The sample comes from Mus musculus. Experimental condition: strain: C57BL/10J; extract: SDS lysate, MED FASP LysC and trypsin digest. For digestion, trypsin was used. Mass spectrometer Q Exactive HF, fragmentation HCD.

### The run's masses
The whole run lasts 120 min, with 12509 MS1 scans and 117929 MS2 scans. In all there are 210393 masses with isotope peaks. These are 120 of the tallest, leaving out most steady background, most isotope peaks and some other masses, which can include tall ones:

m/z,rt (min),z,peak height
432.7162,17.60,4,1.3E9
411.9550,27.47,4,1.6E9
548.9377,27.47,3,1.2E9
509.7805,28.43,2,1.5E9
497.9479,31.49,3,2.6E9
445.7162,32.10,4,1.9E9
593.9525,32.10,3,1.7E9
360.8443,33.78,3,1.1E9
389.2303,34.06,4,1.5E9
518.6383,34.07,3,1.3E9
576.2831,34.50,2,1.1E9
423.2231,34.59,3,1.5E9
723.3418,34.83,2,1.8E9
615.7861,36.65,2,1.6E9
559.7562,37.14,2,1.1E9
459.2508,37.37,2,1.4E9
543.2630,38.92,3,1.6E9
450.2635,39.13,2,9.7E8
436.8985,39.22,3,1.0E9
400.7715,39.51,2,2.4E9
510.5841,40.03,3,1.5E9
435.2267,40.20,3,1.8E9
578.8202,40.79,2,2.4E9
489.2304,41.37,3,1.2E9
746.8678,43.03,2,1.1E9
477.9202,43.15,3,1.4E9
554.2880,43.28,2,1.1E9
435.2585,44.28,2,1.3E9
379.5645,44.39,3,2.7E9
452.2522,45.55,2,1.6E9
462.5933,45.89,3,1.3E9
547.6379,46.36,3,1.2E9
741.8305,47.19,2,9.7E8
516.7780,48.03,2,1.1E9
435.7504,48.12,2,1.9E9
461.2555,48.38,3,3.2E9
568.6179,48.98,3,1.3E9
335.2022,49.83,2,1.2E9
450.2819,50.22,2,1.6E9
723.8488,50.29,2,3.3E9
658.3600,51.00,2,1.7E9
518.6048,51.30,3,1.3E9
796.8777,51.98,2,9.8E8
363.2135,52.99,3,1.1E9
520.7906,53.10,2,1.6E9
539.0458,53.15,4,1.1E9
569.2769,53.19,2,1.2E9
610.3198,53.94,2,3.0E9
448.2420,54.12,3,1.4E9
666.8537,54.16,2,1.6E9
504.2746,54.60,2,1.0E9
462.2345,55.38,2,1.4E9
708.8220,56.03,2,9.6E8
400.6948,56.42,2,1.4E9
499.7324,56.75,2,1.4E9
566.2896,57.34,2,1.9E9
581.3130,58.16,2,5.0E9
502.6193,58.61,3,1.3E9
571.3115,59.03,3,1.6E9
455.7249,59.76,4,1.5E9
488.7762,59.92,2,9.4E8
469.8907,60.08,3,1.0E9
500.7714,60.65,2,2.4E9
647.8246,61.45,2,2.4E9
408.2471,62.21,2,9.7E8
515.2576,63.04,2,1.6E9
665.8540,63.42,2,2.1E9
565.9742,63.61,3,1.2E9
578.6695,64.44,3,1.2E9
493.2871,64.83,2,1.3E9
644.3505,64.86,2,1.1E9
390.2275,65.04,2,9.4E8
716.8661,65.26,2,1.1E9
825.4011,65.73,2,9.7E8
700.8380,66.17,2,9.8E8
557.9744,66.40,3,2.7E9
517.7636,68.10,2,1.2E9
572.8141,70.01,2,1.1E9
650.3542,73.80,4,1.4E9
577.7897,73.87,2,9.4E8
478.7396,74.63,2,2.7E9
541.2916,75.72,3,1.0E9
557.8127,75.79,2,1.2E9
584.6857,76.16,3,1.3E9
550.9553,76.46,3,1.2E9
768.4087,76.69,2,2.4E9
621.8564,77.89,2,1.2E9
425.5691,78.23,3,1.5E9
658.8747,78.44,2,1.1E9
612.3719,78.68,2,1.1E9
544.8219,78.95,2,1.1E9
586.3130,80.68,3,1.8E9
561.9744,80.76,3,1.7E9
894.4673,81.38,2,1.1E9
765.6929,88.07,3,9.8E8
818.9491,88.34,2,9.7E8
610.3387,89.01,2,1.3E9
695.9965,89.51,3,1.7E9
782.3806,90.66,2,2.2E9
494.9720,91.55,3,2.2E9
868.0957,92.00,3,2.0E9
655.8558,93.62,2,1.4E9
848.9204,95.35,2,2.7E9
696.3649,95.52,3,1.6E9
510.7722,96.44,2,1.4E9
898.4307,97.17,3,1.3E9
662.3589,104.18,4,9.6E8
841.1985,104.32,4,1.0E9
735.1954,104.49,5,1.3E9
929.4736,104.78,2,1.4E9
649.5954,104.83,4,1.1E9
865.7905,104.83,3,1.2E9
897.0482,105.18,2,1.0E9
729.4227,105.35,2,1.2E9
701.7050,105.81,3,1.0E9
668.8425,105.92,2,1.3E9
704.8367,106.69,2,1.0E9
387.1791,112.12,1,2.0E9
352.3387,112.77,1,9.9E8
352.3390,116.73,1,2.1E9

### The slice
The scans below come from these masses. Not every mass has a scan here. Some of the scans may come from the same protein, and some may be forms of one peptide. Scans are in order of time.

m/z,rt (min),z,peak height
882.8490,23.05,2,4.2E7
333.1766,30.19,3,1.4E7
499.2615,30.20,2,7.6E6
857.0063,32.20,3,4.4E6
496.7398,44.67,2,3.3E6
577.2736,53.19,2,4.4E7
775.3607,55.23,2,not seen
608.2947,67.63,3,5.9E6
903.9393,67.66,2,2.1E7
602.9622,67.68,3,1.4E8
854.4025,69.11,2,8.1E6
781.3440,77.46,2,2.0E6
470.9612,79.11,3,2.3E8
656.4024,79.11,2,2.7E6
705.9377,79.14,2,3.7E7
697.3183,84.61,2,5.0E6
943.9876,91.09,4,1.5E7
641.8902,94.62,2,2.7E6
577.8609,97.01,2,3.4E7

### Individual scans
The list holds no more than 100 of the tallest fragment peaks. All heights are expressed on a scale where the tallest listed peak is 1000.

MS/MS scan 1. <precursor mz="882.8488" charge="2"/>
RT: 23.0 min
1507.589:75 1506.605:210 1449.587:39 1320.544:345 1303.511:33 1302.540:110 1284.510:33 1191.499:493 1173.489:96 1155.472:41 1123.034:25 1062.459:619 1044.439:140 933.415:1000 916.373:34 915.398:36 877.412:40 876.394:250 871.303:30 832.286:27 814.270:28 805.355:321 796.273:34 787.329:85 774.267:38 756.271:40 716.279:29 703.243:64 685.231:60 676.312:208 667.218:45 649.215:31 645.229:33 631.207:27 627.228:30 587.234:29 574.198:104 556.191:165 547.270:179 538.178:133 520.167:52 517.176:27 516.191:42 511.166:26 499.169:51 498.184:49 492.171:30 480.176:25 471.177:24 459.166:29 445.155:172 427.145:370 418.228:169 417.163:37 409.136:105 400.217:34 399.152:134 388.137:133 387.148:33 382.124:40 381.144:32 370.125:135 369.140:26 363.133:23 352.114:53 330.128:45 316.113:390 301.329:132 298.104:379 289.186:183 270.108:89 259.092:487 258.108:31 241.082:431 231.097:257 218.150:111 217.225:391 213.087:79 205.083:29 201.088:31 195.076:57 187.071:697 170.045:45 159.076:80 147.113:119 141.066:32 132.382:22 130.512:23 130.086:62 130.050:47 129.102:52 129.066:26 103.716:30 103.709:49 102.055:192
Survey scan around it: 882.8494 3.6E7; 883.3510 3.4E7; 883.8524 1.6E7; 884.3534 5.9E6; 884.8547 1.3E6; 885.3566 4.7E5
Ranked matches: {"EEGEEEEGAEEEEAAK": "very strong"}
Protein: Neurofilament light polypeptide (Nefl, P08551)
Fragment ions: a1 at 102.055 | GA internal at 129.066 | y1-H2O at 129.102 | y1-NH3 at 130.086 | y1 at 147.113 | EG-CO internal at 159.076 | EG internal at 187.071 | AE internal at 201.088 | y2 at 218.150 | a2 at 231.097 | b2-H2O at 241.082 | EGA internal at 258.108 | b2 at 259.092 | y3 at 289.186 | b3-H2O at 298.104 | b3 at 316.113 | AEE internal at 330.128 | EEE-H2O internal at 370.125 | EEGA internal at 387.148 | EEE internal at 388.137 | y4-H2O at 400.217 | a4 at 417.163 | y4 at 418.228 | b4-H2O at 427.145 | b4 at 445.155 | EEEE internal at 517.176 | y5 at 547.270 | b5-H2O at 556.191 | b5 at 574.198 | y6 at 676.312 | b6-H2O at 685.231 | b6 at 703.243 | y7 at 805.355 | b7-H2O at 814.270 | b7 at 832.286 | y8 at 876.394 | y9-H2O at 915.398 | y9 at 933.415 | y10-H2O at 1044.439 | y10 at 1062.459 | y11-H2O at 1173.489 | y11 at 1191.499 | y12-H2O at 1302.540 | y12-NH3 at 1303.511 | y12 at 1320.544 | y13 at 1449.587 | y14 at 1506.605

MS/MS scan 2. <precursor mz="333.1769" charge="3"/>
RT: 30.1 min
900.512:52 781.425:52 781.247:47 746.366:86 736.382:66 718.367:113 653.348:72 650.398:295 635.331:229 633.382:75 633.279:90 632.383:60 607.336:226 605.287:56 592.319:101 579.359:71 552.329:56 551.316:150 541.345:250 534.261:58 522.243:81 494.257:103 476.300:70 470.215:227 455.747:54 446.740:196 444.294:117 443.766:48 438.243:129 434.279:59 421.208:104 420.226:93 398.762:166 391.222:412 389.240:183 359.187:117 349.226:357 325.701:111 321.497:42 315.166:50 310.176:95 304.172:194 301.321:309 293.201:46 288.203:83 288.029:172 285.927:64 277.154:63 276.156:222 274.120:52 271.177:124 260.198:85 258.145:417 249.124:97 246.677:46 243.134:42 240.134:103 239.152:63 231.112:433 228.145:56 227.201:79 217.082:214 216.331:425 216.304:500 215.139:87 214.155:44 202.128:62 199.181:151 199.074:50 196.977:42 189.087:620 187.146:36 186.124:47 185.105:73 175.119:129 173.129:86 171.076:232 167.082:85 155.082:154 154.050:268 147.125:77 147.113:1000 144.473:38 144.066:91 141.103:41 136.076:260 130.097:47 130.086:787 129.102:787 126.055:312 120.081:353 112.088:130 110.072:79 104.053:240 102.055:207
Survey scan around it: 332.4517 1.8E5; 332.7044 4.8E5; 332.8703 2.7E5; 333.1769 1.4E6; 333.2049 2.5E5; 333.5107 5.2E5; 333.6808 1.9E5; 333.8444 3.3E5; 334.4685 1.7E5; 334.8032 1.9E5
Ranked matches: {"SEMARYLK": "very strong"}
Protein: Neurofilament light polypeptide (Nefl, P08551)
Fragment ions: immonium E at 102.055 | immonium M at 104.053 | immonium R-NH3 at 112.088 | y1-H2O at 129.102 | y1-NH3 at 130.086 | immonium Y at 136.076 | y1 at 147.113 | a2 at 189.087 | b2-H2O at 199.074 | b2 at 217.082 | y2 at 260.198 | y5^2+ at 325.701 | MAR internal at 359.187 | y6^2+ at 391.222 | y7-H2O^2+ at 446.740 | y7^2+ at 455.747 | y4 at 579.359 | y5-NH3 at 633.382 | y5 at 650.398 | y6 at 781.425

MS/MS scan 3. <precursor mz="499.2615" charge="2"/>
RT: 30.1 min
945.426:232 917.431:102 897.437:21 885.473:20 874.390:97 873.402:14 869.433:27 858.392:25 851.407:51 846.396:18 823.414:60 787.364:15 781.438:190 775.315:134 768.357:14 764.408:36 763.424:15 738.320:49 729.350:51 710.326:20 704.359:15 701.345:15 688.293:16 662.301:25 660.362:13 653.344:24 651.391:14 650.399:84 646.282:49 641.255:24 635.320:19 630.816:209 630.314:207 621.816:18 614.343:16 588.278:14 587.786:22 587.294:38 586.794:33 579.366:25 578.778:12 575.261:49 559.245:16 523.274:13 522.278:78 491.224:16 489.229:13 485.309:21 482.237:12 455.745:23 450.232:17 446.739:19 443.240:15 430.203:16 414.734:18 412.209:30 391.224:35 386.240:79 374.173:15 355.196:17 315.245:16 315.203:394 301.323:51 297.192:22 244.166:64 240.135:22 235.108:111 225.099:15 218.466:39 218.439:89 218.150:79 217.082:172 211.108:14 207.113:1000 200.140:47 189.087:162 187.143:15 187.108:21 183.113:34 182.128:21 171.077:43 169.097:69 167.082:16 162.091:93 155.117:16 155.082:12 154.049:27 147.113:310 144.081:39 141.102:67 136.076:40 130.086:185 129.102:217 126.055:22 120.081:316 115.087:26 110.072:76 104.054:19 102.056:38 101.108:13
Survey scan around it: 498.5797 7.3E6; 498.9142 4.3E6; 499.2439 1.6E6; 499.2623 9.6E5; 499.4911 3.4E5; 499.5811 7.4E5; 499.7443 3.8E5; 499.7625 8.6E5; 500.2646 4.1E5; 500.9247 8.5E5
The same neutral mass as scan 2, at another charge and at about the same time. The peaks in common include scan 2's b2, y1, y4, y5, y6, y6^2+ and y7^2+.
Ranked matches: {"SEMARYLK": "very strong"}
Protein: Neurofilament light polypeptide (Nefl, P08551)
Fragment ions: immonium K at 101.108 | immonium E at 102.056 | immonium M at 104.054 | y1-H2O at 129.102 | y1-NH3 at 130.086 | immonium Y at 136.076 | y1 at 147.113 | a2 at 189.087 | b2 at 217.082 | y6^2+ at 391.224 | y7-H2O^2+ at 446.739 | y7^2+ at 455.745 | b5 at 575.261 | y4 at 579.366 | y5 at 650.399 | a6 at 710.326 | b6 at 738.320 | y6-NH3 at 764.408 | y6 at 781.438 | a7 at 823.414 | b7 at 851.407

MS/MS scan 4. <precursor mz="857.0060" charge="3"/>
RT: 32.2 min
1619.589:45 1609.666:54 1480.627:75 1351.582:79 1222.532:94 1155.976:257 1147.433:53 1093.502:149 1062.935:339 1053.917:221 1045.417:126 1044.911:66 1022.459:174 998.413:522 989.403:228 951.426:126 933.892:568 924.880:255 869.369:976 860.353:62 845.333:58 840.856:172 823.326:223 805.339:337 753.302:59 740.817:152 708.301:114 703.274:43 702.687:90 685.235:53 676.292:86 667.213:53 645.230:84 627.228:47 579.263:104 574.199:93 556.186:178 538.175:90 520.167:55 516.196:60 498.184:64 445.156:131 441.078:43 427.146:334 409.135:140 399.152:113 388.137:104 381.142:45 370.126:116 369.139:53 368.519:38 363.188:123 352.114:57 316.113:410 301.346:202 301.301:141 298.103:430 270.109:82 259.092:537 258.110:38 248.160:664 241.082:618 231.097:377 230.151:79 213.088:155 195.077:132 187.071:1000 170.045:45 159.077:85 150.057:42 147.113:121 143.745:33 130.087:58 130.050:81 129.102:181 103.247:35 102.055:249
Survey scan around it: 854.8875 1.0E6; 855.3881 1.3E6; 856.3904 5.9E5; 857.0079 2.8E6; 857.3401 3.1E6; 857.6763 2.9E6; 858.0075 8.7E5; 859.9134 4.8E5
Relative to scan 1, this peptide measures about 804.31 Da heavier. The peaks in common include that scan's b2, b3, b4, b5 and y1. Moved by the same mass: scan 1's y2 to 1022.459 (y9 here), y3 to 1093.502 (y10 here), y4 to 1222.532 (y11 here), y5 to 1351.582 (y12 here), y6 to 1480.627 (y13 here).
Ranked matches: {"EEGEEEEGAEEEEAAKDESEDTK": "very strong"}
Protein: Neurofilament light polypeptide (Nefl, P08551)
Fragment ions: a1 at 102.055 | y1-H2O at 129.102 | y1-NH3 at 130.087 | y1 at 147.113 | EG-CO internal at 159.077 | EG internal at 187.071 | y2-H2O at 230.151 | a2 at 231.097 | b2-H2O at 241.082 | y2 at 248.160 | EGA internal at 258.110 | b2 at 259.092 | b3-H2O at 298.103 | b3 at 316.113 | y3 at 363.188 | EEE-H2O internal at 370.126 | EEE internal at 388.137 | b4-H2O at 427.146 | b4 at 445.156 | b5-H2O at 556.186 | b5 at 574.199 | y5 at 579.263 | y12^2+ at 676.292 | b6-H2O at 685.235 | y6 at 708.301 | y13^2+ at 740.817 | y14^2+ at 805.339 | y7 at 823.326 | y15^2+ at 840.856 | y16-H2O^2+ at 860.353 | y16^2+ at 869.369 | y17-H2O^2+ at 924.880 | y17^2+ at 933.892 | y8 at 951.426 | y18-H2O^2+ at 989.403 | y18^2+ at 998.413 | y9 at 1022.459 | y19-H2O^2+ at 1053.917 | y19^2+ at 1062.935 | y10 at 1093.502 | y21^2+ at 1155.976 | y11 at 1222.532 | y12 at 1351.582 | y13 at 1480.627 | y14 at 1609.666

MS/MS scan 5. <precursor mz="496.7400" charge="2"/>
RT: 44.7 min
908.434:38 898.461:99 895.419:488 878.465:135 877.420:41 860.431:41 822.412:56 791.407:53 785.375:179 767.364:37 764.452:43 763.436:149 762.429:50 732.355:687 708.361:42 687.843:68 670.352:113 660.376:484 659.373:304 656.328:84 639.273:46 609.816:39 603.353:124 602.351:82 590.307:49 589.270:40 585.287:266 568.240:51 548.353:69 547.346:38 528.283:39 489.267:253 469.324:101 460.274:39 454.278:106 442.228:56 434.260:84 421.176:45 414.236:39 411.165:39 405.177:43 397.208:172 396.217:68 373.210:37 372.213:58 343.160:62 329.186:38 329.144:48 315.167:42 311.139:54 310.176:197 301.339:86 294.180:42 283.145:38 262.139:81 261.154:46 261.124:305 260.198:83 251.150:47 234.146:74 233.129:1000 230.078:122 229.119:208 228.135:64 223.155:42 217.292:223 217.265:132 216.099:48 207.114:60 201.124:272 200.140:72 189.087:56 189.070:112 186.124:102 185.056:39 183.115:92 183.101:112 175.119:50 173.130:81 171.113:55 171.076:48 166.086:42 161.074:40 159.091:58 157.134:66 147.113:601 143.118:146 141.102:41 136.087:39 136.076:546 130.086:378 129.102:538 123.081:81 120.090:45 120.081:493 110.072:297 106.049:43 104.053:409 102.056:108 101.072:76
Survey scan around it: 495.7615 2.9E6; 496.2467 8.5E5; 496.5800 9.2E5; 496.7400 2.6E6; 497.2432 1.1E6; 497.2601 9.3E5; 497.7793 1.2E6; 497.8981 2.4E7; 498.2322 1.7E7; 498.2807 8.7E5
Ranked matches: {"PYFSTSYK": "very strong"}
Protein: Neurofilament light polypeptide (Nefl, P08551)
Fragment ions: immonium F at 120.081 | y1-H2O at 129.102 | y1-NH3 at 130.086 | immonium Y at 136.076 | y1 at 147.113 | a2 at 233.129 | b2 at 261.124 | y2 at 310.176 | y3 at 397.208 | y5 at 585.287 | y6 at 732.355 | y7 at 895.419

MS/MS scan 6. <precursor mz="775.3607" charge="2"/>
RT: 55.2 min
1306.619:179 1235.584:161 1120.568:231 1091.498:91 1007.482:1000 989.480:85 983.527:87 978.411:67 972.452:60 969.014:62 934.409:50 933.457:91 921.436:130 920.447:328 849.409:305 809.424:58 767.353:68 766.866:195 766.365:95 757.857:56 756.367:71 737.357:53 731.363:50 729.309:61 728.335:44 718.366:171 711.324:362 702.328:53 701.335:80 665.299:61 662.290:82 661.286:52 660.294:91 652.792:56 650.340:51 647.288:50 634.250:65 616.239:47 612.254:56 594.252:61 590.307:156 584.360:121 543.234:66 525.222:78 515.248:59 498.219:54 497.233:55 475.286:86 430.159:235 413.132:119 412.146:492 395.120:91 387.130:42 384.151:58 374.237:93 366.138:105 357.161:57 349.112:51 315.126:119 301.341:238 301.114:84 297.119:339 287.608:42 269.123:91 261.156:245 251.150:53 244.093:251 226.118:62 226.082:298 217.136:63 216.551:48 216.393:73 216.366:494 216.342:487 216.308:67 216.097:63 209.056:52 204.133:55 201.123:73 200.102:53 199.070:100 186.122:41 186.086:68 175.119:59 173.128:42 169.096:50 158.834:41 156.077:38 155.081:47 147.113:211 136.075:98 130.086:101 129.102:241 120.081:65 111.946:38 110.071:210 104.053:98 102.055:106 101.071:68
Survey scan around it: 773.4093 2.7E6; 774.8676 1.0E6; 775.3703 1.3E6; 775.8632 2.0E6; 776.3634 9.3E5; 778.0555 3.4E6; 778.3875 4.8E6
Ranked matches: {"Q(deam)NADISAMQDTINK": "moderate", "QN(deam)ADISAMQDTINK": "very weak"}
The fragments leave the site open.
Protein: Neurofilament light polypeptide (Nefl, P08551)
Fragment ions under the best match: immonium Q at 101.071 | a1 at 102.055 | immonium M at 104.053 | y1-H2O at 129.102 | y1-NH3 at 130.086 | y1 at 147.113 | IS-CO internal at 173.128 | NA internal at 186.086 | IS internal at 201.123 | a2 at 216.097 | b2-H2O at 226.082 | b2 at 244.093 | y2 at 261.156 | b3-H2O at 297.119 | NAD internal at 301.114 | b3 at 315.126 | y3 at 374.237 | b4-H2O at 412.146 | b4-NH3 at 413.132 | b4 at 430.159 | y4 at 475.286 | b5-H2O at 525.222 | b5 at 543.234 | y5 at 590.307 | b6-H2O at 612.254 | y6-NH3 at 701.335 | y13-NH3^2+ at 702.328 | y6 at 718.366 | precursor-H2O^2+ at 766.365 | y7 at 849.409 | y8 at 920.447 | y9-H2O at 989.480 | y9 at 1007.482 | y10 at 1120.568 | y11 at 1235.584 | y12 at 1306.619

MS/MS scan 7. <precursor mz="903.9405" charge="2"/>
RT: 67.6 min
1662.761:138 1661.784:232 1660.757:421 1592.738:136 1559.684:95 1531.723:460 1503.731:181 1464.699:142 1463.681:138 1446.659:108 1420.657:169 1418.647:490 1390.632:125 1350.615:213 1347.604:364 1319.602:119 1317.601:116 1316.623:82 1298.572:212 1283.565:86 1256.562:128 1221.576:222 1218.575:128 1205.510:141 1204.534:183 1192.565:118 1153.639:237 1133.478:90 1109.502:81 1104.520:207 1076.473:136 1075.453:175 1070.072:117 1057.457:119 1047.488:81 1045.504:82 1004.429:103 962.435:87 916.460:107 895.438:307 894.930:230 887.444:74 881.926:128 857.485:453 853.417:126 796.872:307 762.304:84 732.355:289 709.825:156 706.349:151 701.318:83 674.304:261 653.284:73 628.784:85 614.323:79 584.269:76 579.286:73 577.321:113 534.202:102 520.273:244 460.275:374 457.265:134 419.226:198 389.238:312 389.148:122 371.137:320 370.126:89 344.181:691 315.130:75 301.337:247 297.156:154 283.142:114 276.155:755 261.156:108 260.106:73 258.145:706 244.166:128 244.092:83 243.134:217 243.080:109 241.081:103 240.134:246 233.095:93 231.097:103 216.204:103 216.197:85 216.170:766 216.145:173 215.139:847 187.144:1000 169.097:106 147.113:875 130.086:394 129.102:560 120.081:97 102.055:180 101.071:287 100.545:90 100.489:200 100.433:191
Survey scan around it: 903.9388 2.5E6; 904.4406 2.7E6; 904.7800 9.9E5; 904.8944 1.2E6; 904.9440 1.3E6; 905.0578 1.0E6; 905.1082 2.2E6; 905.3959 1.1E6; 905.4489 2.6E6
Ranked matches: {"TLEIEACRGMNEALEK": "very strong"}
Protein: Neurofilament light polypeptide (Nefl, P08551)
Fragment ions: immonium E at 102.055 | y1-H2O at 129.102 | y1-NH3 at 130.086 | y1 at 147.113 | a2 at 187.144 | b2 at 215.139 | LE internal at 243.134 | NE internal at 244.092 | y2-H2O at 258.145 | y2 at 276.155 | NEA internal at 315.130 | b3 at 344.181 | y3 at 389.238 | b4 at 457.265 | y4 at 460.275 | b12^2+ at 674.304 | b13-NH3^2+ at 701.318 | b13^2+ at 709.825 | y13^2+ at 732.355 | y14^2+ at 796.872 | y15^2+ at 853.417 | precursor-H2O^2+ at 894.930 | precursor-H2O^2+ 13C at 895.438 | b8 at 916.460 | b10 at 1104.520 | y11-NH3 at 1204.534 | y11 at 1221.576 | a12 at 1319.602 | b12 at 1347.604 | y12 at 1350.615 | b13 at 1418.647 | y13-NH3 at 1446.659 | y13 at 1463.681 | a14 at 1503.731 | b14 at 1531.723 | y14 at 1592.738 | b15 at 1660.757

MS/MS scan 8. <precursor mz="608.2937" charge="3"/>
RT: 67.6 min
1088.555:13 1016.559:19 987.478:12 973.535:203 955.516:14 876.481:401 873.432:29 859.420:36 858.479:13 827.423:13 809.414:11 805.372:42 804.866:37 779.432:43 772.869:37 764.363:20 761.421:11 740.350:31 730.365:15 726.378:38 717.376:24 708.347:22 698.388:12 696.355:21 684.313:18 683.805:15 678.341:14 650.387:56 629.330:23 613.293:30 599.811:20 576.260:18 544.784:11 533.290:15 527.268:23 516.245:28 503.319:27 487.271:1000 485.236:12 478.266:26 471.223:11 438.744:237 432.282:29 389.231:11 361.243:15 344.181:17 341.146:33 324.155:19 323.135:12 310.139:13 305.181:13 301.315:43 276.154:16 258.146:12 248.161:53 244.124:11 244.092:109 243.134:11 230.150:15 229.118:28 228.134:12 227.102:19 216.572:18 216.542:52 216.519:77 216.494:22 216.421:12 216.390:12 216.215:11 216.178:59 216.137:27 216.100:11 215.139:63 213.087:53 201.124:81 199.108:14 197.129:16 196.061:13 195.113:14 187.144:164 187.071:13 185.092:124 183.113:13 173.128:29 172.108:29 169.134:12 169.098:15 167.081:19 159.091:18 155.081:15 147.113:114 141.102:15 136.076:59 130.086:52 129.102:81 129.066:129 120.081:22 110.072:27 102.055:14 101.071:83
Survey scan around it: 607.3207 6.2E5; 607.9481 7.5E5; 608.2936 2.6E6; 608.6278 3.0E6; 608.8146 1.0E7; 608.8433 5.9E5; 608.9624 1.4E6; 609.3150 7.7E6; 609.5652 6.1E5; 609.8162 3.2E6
Against scan 7, this peptide measures about 15.99 Da heavier. Shared peaks include that scan's b2, b3, y1 and y2. Shifted by that mass, divided by the ion's charge: scan 7's y13^2+ to 740.350, y14^2+ to 804.866.
Ranked matches: {"TLEIEACRGM(ox)NEALEK": "strong"}
Protein: Neurofilament light polypeptide (Nefl, P08551)
Fragment ions: immonium E at 102.055 | y1-H2O at 129.102 | y1-NH3 at 130.086 | y1 at 147.113 | a2 at 187.144 | b2-H2O at 197.129 | b2 at 215.139 | y2-H2O at 258.146 | y2 at 276.154 | b3 at 344.181 | y12^2+ at 683.805 | y13-CH4SO^2+ at 708.347 | y13^2+ at 740.350 | y14-CH4SO^2+ at 772.869 | y14^2+ at 804.866 | y14^2+ 13C at 805.372
Probable second peptide in the scan: GADPPEFAALTK/2 at m/z 608.81, with b2 at 129.066 | b3 at 244.092 | y2 at 248.161 | b4 at 341.146 | y3 at 361.243 | y4 at 432.282 | y5 at 503.319 | y6 at 650.387 | y7 at 779.432 | y8 at 876.481 | y9 at 973.535 | y10 at 1088.555

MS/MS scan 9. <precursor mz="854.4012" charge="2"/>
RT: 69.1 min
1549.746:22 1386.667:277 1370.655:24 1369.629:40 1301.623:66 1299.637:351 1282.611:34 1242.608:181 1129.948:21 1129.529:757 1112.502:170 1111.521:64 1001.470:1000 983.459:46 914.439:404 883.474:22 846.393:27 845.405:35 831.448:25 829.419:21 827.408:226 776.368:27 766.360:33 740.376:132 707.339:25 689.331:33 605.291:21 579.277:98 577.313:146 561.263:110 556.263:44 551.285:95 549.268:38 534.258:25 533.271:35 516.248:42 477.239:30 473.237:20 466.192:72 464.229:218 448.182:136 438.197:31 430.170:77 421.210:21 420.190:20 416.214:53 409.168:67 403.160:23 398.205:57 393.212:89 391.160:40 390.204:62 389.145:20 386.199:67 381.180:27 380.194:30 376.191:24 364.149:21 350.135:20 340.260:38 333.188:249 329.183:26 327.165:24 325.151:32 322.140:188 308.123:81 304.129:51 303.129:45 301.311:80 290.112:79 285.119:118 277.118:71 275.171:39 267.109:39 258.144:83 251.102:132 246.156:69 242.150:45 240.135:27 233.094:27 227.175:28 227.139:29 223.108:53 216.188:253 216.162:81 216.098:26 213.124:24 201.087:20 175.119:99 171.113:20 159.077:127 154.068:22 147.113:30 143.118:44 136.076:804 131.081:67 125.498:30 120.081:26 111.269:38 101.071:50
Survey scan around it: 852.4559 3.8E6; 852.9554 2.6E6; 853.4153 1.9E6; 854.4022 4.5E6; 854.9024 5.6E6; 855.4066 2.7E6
Ranked matches: {"SAYSGLQSSSYLMSAR": "very strong"}
Protein: Neurofilament light polypeptide (Nefl, P08551)
Fragment ions: immonium Q at 101.071 | a2 at 131.081 | immonium Y at 136.076 | GL-CO internal at 143.118 | b2 at 159.077 | GL internal at 171.113 | y1 at 175.119 | QS internal at 216.098 | YS-CO internal at 223.108 | YS-H2O internal at 233.094 | SGL-H2O internal at 240.135 | LQ internal at 242.150 | y2 at 246.156 | YS internal at 251.102 | SGL internal at 258.144 | QSS-H2O internal at 285.119 | YSG-H2O internal at 290.112 | QSS internal at 303.129 | b3-H2O at 304.129 | YSG internal at 308.123 | b3 at 322.140 | LQS internal at 329.183 | y3 at 333.188 | a4 at 381.180 | b4-H2O at 391.160 | b4 at 409.168 | LQSS internal at 416.214 | YSGL internal at 421.210 | a5 at 438.197 | b5-H2O at 448.182 | y4 at 464.229 | b5 at 466.192 | a6 at 551.285 | y10-H2O^2+ at 556.263 | b6-H2O at 561.263 | y5 at 577.313 | b6 at 579.277 | b7-H2O at 689.331 | b7 at 707.339 | y6 at 740.376 | y14-H2O^2+ at 766.360 | y7 at 827.408 | precursor-H2O^2+ at 845.405 | y8 at 914.439 | y9-H2O at 983.459 | y9 at 1001.470 | y10-H2O at 1111.521 | y10-NH3 at 1112.502 | y10 at 1129.529 | y11 at 1242.608 | y12-NH3 at 1282.611 | y12 at 1299.637 | y13-NH3 at 1369.629 | y13 at 1386.667

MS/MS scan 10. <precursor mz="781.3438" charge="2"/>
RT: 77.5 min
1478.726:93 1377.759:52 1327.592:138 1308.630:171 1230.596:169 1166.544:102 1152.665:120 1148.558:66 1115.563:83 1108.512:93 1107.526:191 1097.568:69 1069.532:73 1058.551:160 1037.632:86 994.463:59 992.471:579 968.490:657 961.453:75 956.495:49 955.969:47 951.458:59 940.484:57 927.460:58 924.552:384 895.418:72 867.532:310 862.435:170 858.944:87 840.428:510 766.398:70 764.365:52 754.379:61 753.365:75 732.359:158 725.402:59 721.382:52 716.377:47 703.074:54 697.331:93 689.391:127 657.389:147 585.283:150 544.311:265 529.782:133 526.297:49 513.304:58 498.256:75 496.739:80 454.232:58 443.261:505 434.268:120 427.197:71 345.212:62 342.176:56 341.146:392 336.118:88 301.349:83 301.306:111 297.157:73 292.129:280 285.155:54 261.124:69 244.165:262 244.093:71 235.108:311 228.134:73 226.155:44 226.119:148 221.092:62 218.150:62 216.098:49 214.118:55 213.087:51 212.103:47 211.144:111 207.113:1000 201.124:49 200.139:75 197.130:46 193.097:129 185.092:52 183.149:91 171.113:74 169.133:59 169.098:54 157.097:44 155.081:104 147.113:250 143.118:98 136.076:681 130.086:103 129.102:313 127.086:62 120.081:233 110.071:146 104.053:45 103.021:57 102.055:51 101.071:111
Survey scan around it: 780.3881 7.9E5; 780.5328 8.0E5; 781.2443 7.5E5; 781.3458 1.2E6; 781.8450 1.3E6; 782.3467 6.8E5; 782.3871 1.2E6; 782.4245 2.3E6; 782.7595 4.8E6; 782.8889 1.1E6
Against scan 5, this peptide measures about 569.21 Da heavier. The peaks in common include that scan's y1, y5, y6 and y7.
Ranked matches: {"SFGYDPYFSTSYK": "very strong"}
Protein: Neurofilament light polypeptide (Nefl, P08551)
Fragment ions: immonium F at 120.081 | y1-H2O at 129.102 | y1-NH3 at 130.086 | immonium Y at 136.076 | y1 at 147.113 | a2 at 207.113 | b2 at 235.108 | b3 at 292.129 | GYD internal at 336.118 | y8^2+ at 496.739 | y4 at 498.256 | y5 at 585.283 | y6 at 732.359 | y7 at 895.418 | y8 at 992.471 | y11 at 1327.592

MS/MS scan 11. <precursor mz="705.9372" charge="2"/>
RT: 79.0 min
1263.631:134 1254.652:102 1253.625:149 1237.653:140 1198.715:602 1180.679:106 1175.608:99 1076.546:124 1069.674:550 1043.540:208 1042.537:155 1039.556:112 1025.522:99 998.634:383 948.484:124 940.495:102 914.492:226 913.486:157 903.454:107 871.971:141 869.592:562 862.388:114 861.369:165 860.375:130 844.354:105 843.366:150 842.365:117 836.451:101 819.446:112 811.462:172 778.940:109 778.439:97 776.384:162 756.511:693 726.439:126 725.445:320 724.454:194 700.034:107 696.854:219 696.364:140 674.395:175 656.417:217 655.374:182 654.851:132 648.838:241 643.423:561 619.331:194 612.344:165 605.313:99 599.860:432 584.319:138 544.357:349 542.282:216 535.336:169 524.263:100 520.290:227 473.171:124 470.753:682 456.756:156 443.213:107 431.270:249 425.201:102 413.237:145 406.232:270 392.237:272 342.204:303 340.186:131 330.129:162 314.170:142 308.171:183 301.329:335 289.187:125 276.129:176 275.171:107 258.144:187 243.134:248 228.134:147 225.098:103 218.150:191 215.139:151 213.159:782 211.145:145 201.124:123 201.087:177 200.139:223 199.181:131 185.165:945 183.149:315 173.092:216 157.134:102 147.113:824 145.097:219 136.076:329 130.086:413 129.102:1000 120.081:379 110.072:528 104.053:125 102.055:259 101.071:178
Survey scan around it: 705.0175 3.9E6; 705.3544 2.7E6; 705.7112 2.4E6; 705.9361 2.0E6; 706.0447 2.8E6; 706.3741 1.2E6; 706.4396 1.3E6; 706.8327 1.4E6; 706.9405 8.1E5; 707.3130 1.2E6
Ranked matches: {"VLEAELLVLRQK": "very strong"}
Protein: Neurofilament light polypeptide (Nefl, P08551)
Fragment ions: immonium Q at 101.071 | immonium E at 102.055 | y1-H2O at 129.102 | y1-NH3 at 130.086 | y1 at 147.113 | a2 at 185.165 | b2 at 213.159 | y2-NH3 at 258.144 | y2 at 275.171 | LEA internal at 314.170 | EAE internal at 330.129 | b3 at 342.204 | b4 at 413.237 | y3 at 431.270 | LEAE internal at 443.213 | y9^2+ at 535.336 | b5 at 542.282 | y4 at 544.357 | y10^2+ at 599.860 | y5 at 643.423 | y6 at 756.511 | y7 at 869.592 | y8 at 998.634 | y9 at 1069.674 | y10 at 1198.715
Probable second peptide in the scan: YQRLLHEVQELTTEVEK/3 at m/z 705.71, with y5 at 605.313 | b5 at 674.395 | b6 at 811.462 | y7 at 819.446 | b7 at 940.495 | y8 at 948.484 | y9 at 1076.546 | y10 at 1175.608

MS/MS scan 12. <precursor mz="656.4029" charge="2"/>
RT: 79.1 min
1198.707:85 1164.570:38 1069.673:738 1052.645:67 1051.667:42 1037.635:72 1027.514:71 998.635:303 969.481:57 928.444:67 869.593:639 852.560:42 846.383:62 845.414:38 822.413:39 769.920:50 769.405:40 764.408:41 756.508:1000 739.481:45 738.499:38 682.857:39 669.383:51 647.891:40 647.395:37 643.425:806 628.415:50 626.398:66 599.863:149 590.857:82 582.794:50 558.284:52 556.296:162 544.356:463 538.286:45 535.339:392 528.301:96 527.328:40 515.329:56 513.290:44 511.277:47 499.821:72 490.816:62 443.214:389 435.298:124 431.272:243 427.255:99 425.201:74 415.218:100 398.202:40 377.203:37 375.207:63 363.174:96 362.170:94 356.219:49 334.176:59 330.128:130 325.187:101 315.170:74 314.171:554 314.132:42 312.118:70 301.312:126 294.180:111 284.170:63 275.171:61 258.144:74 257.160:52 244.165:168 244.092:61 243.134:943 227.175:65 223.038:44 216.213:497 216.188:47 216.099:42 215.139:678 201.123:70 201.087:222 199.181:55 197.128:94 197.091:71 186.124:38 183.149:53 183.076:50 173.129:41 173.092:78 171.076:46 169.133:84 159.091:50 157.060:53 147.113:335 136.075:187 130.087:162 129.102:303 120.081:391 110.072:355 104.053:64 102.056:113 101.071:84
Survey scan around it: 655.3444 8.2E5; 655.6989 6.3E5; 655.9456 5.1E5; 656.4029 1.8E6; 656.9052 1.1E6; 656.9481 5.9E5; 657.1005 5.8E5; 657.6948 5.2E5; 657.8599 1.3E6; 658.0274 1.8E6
Against scan 11, the neutral mass is about 99.07 Da lighter. Recurring here: that scan's y5, y6, y7, y8, y9, y9^2+, y10 and y10^2+. Shifted by that mass: scan 11's b3 to 243.134 (b2 here), b4 to 314.171 (b3 here), b5 to 443.214 (b4 here).
Ranked matches: {"LEAELLVLRQK": "very strong"}
Protein: Neurofilament light polypeptide (Nefl, P08551)
Fragment ions: immonium Q at 101.071 | immonium E at 102.056 | y1-H2O at 129.102 | y1-NH3 at 130.087 | y1 at 147.113 | EA-CO internal at 173.092 | EA-H2O internal at 183.076 | LL-CO internal at 199.181 | EA internal at 201.087 | a2 at 215.139 | LL internal at 227.175 | b2 at 243.134 | y2-H2O at 257.160 | y2-NH3 at 258.144 | y2 at 275.171 | EAE-H2O internal at 312.118 | b3 at 314.171 | EAE internal at 330.128 | ELL internal at 356.219 | a4 at 415.218 | b4-H2O at 425.201 | AELL internal at 427.255 | y3 at 431.272 | y7^2+ at 435.298 | b4 at 443.214 | y8-H2O^2+ at 490.816 | y8^2+ at 499.821 | y4-NH3 at 527.328 | a5 at 528.301 | y9^2+ at 535.339 | b5-H2O at 538.286 | y4 at 544.356 | b5 at 556.296 | y10-H2O^2+ at 590.857 | y10^2+ at 599.863 | y5-NH3 at 626.398 | y5 at 643.425 | precursor-H2O^2+ at 647.395 | precursor-NH3^2+ at 647.891 | b6 at 669.383 | y6-NH3 at 739.481 | y6 at 756.508 | y7-NH3 at 852.560 | y7 at 869.593 | y8 at 998.635 | b9 at 1037.635 | y9-H2O at 1051.667 | y9-NH3 at 1052.645 | y9 at 1069.673 | y10 at 1198.707

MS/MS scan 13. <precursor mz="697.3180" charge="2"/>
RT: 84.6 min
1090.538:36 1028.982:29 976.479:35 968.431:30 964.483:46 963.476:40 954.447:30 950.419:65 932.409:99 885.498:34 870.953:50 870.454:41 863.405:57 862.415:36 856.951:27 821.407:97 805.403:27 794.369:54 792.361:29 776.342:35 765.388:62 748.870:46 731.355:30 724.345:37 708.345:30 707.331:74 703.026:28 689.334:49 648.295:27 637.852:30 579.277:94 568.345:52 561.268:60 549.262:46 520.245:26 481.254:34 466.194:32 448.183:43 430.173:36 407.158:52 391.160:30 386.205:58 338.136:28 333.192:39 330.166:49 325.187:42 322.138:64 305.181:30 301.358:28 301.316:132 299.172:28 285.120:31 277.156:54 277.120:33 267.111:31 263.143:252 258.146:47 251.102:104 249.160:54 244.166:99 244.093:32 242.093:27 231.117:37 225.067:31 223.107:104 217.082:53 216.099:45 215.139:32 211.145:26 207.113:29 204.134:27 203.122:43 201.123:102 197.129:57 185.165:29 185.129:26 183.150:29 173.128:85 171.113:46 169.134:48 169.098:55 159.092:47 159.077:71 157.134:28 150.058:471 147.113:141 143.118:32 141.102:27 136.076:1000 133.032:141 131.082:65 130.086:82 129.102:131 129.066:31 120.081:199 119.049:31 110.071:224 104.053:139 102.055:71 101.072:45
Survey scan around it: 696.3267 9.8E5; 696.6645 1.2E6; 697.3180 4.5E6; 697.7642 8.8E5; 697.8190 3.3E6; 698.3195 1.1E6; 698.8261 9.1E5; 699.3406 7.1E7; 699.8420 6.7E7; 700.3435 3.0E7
Compared with scan 9, the neutral mass is about 314.17 Da lighter. Recurring here: scan 9's b2, b3, b5, b6 and b7. Shifted by that mass: that scan's y4 to 150.058 (y1 here), y5 to 263.143 (y2 here).
Ranked matches: {"SAYSGLQSSSYLM": "very strong"}
Protein: Neurofilament light polypeptide (Nefl, P08551)
Fragment ions: immonium Q at 101.072 | immonium M at 104.053 | a2 at 131.082 | immonium Y at 136.076 | y1 at 150.058 | b2 at 159.077 | SGL internal at 258.146 | y2 at 263.143 | GLQ internal at 299.172 | b3 at 322.138 | SSY internal at 338.136 | SGLQ internal at 386.205 | b4-H2O at 391.160 | b5-H2O at 448.183 | b5 at 466.194 | b6-H2O at 561.268 | b6 at 579.277 | b7 at 707.331 | b8 at 794.369 | b10-H2O at 950.419 | b10 at 968.431

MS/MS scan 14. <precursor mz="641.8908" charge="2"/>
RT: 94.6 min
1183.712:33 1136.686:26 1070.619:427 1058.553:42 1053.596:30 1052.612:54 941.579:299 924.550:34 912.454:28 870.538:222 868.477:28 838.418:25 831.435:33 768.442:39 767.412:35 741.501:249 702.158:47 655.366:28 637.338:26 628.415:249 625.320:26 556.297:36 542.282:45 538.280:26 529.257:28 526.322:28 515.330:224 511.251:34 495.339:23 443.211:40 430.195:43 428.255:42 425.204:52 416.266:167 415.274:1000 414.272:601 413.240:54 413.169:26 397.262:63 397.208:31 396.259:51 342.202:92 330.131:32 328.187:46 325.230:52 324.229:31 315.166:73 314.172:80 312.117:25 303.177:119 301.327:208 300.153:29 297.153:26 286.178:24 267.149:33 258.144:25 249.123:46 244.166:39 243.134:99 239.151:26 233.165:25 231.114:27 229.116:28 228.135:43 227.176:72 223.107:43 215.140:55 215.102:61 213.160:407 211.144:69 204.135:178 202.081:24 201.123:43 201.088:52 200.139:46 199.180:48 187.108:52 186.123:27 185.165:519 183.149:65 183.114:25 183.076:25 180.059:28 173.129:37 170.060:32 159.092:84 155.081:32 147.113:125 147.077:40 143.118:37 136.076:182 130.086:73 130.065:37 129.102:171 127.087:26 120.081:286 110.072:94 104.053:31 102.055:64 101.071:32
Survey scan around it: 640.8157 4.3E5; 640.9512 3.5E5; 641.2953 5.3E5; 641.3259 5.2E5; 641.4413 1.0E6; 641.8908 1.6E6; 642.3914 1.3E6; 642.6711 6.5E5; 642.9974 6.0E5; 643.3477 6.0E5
Relative to scan 11, this peptide measures about 128.09 Da lighter. Recurring here: scan 11's b2, b3, b4 and b5. Moved by the same mass: that scan's y2 to 147.077 (y1 here), y3 to 303.177 (y2 here), y4 to 416.266 (y3 here), y5 to 515.330 (y4 here), y6 to 628.415 (y5 here).
Ranked matches: {"VLEAELLVLRQ": "very strong"}
Protein: Neurofilament light polypeptide (Nefl, P08551)
Fragment ions: immonium Q at 101.071 | immonium E at 102.055 | y1 at 147.077 | a2 at 185.165 | b2 at 213.160 | y2 at 303.177 | EAE-H2O internal at 312.117 | LEA internal at 314.172 | EAE internal at 330.131 | b3 at 342.202 | b4 at 413.240 | y3 at 416.266 | LEAE internal at 443.211 | y4 at 515.330 | b5 at 542.282 | y5 at 628.415 | b6 at 655.366 | y6 at 741.501 | y7 at 870.538 | y8-NH3 at 924.550 | y8 at 941.579 | y9-H2O at 1052.612 | y9-NH3 at 1053.596 | y9 at 1070.619 | y10 at 1183.712

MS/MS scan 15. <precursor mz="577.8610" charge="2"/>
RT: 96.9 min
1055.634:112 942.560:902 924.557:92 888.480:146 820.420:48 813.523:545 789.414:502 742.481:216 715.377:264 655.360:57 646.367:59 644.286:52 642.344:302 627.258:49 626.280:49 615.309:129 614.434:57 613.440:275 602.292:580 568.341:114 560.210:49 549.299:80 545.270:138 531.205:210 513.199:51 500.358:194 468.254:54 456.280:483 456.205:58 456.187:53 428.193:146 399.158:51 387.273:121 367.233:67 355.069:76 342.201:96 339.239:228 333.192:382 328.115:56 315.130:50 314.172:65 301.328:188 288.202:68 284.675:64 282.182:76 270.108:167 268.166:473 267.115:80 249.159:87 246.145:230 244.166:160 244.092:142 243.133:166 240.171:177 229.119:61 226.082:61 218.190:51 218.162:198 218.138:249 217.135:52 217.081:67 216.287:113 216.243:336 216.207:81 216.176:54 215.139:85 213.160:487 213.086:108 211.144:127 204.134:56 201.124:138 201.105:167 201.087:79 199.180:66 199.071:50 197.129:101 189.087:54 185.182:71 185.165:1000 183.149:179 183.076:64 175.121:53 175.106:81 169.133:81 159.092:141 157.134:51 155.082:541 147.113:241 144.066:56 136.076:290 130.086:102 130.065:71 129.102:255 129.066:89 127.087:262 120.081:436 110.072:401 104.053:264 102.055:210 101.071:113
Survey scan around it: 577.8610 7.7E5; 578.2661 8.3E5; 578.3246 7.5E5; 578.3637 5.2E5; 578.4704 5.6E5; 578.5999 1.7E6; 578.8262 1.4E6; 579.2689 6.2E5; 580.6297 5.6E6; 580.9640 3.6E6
Compared with scan 14, the neutral mass is about 128.06 Da lighter. The peaks in common include that scan's b2, b3 and b6. Shifted by that mass: that scan's y2 to 175.121 (y1 here), y3 to 288.202 (y2 here), y4 to 387.273 (y3 here), y5 to 500.358 (y4 here), y6 to 613.440 (y5 here).
Ranked matches: {"VLEAELLVLR": "very strong"}
Protein: Neurofilament light polypeptide (Nefl, P08551)
Fragment ions: immonium E at 102.055 | y1 at 175.121 | a2 at 185.165 | b2 at 213.160 | y2 at 288.202 | LEA internal at 314.172 | b3 at 342.201 | y3 at 387.273 | y4 at 500.358 | y5 at 613.440 | b6 at 655.360 | y6 at 742.481 | y7 at 813.523 | y8-H2O at 924.557 | y8 at 942.560 | y9 at 1055.634

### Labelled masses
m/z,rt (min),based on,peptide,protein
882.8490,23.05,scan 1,EEGEEEEGAEEEEAAK,Nefl
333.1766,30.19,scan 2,SEMARYLK,Nefl
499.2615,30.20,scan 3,SEMARYLK,Nefl
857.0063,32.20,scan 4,EEGEEEEGAEEEEAAKDESEDTK,Nefl
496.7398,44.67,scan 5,PYFSTSYK,Nefl
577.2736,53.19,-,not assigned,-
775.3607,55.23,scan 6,Q(deam)NADISAMQDTINK (site uncertain),Nefl
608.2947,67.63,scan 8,TLEIEACRGM(ox)NEALEK,Nefl
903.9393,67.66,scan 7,TLEIEACRGMNEALEK,Nefl
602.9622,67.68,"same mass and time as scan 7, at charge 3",TLEIEACRGMNEALEK,Nefl
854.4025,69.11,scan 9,SAYSGLQSSSYLMSAR,Nefl
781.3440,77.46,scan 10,SFGYDPYFSTSYK,Nefl
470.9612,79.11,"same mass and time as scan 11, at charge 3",VLEAELLVLRQK,Nefl
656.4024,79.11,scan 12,LEAELLVLRQK,Nefl
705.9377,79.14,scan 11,VLEAELLVLRQK,Nefl
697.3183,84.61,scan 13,SAYSGLQSSSYLM,Nefl
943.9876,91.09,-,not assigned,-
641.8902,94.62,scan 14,VLEAELLVLRQ,Nefl
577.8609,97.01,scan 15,VLEAELLVLR,Nefl

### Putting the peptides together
- Scans 1, 2, 3, 4, 5, 6, 7, 8, 9, 10, 11, 12, 13, 14 and 15: 13 peptides of Neurofilament light polypeptide (Nefl, P08551). These scans cover residues 3-15, 117-128, 317-332, 341-354, 364-371, 423-438 and 485-507 of its 543 residues.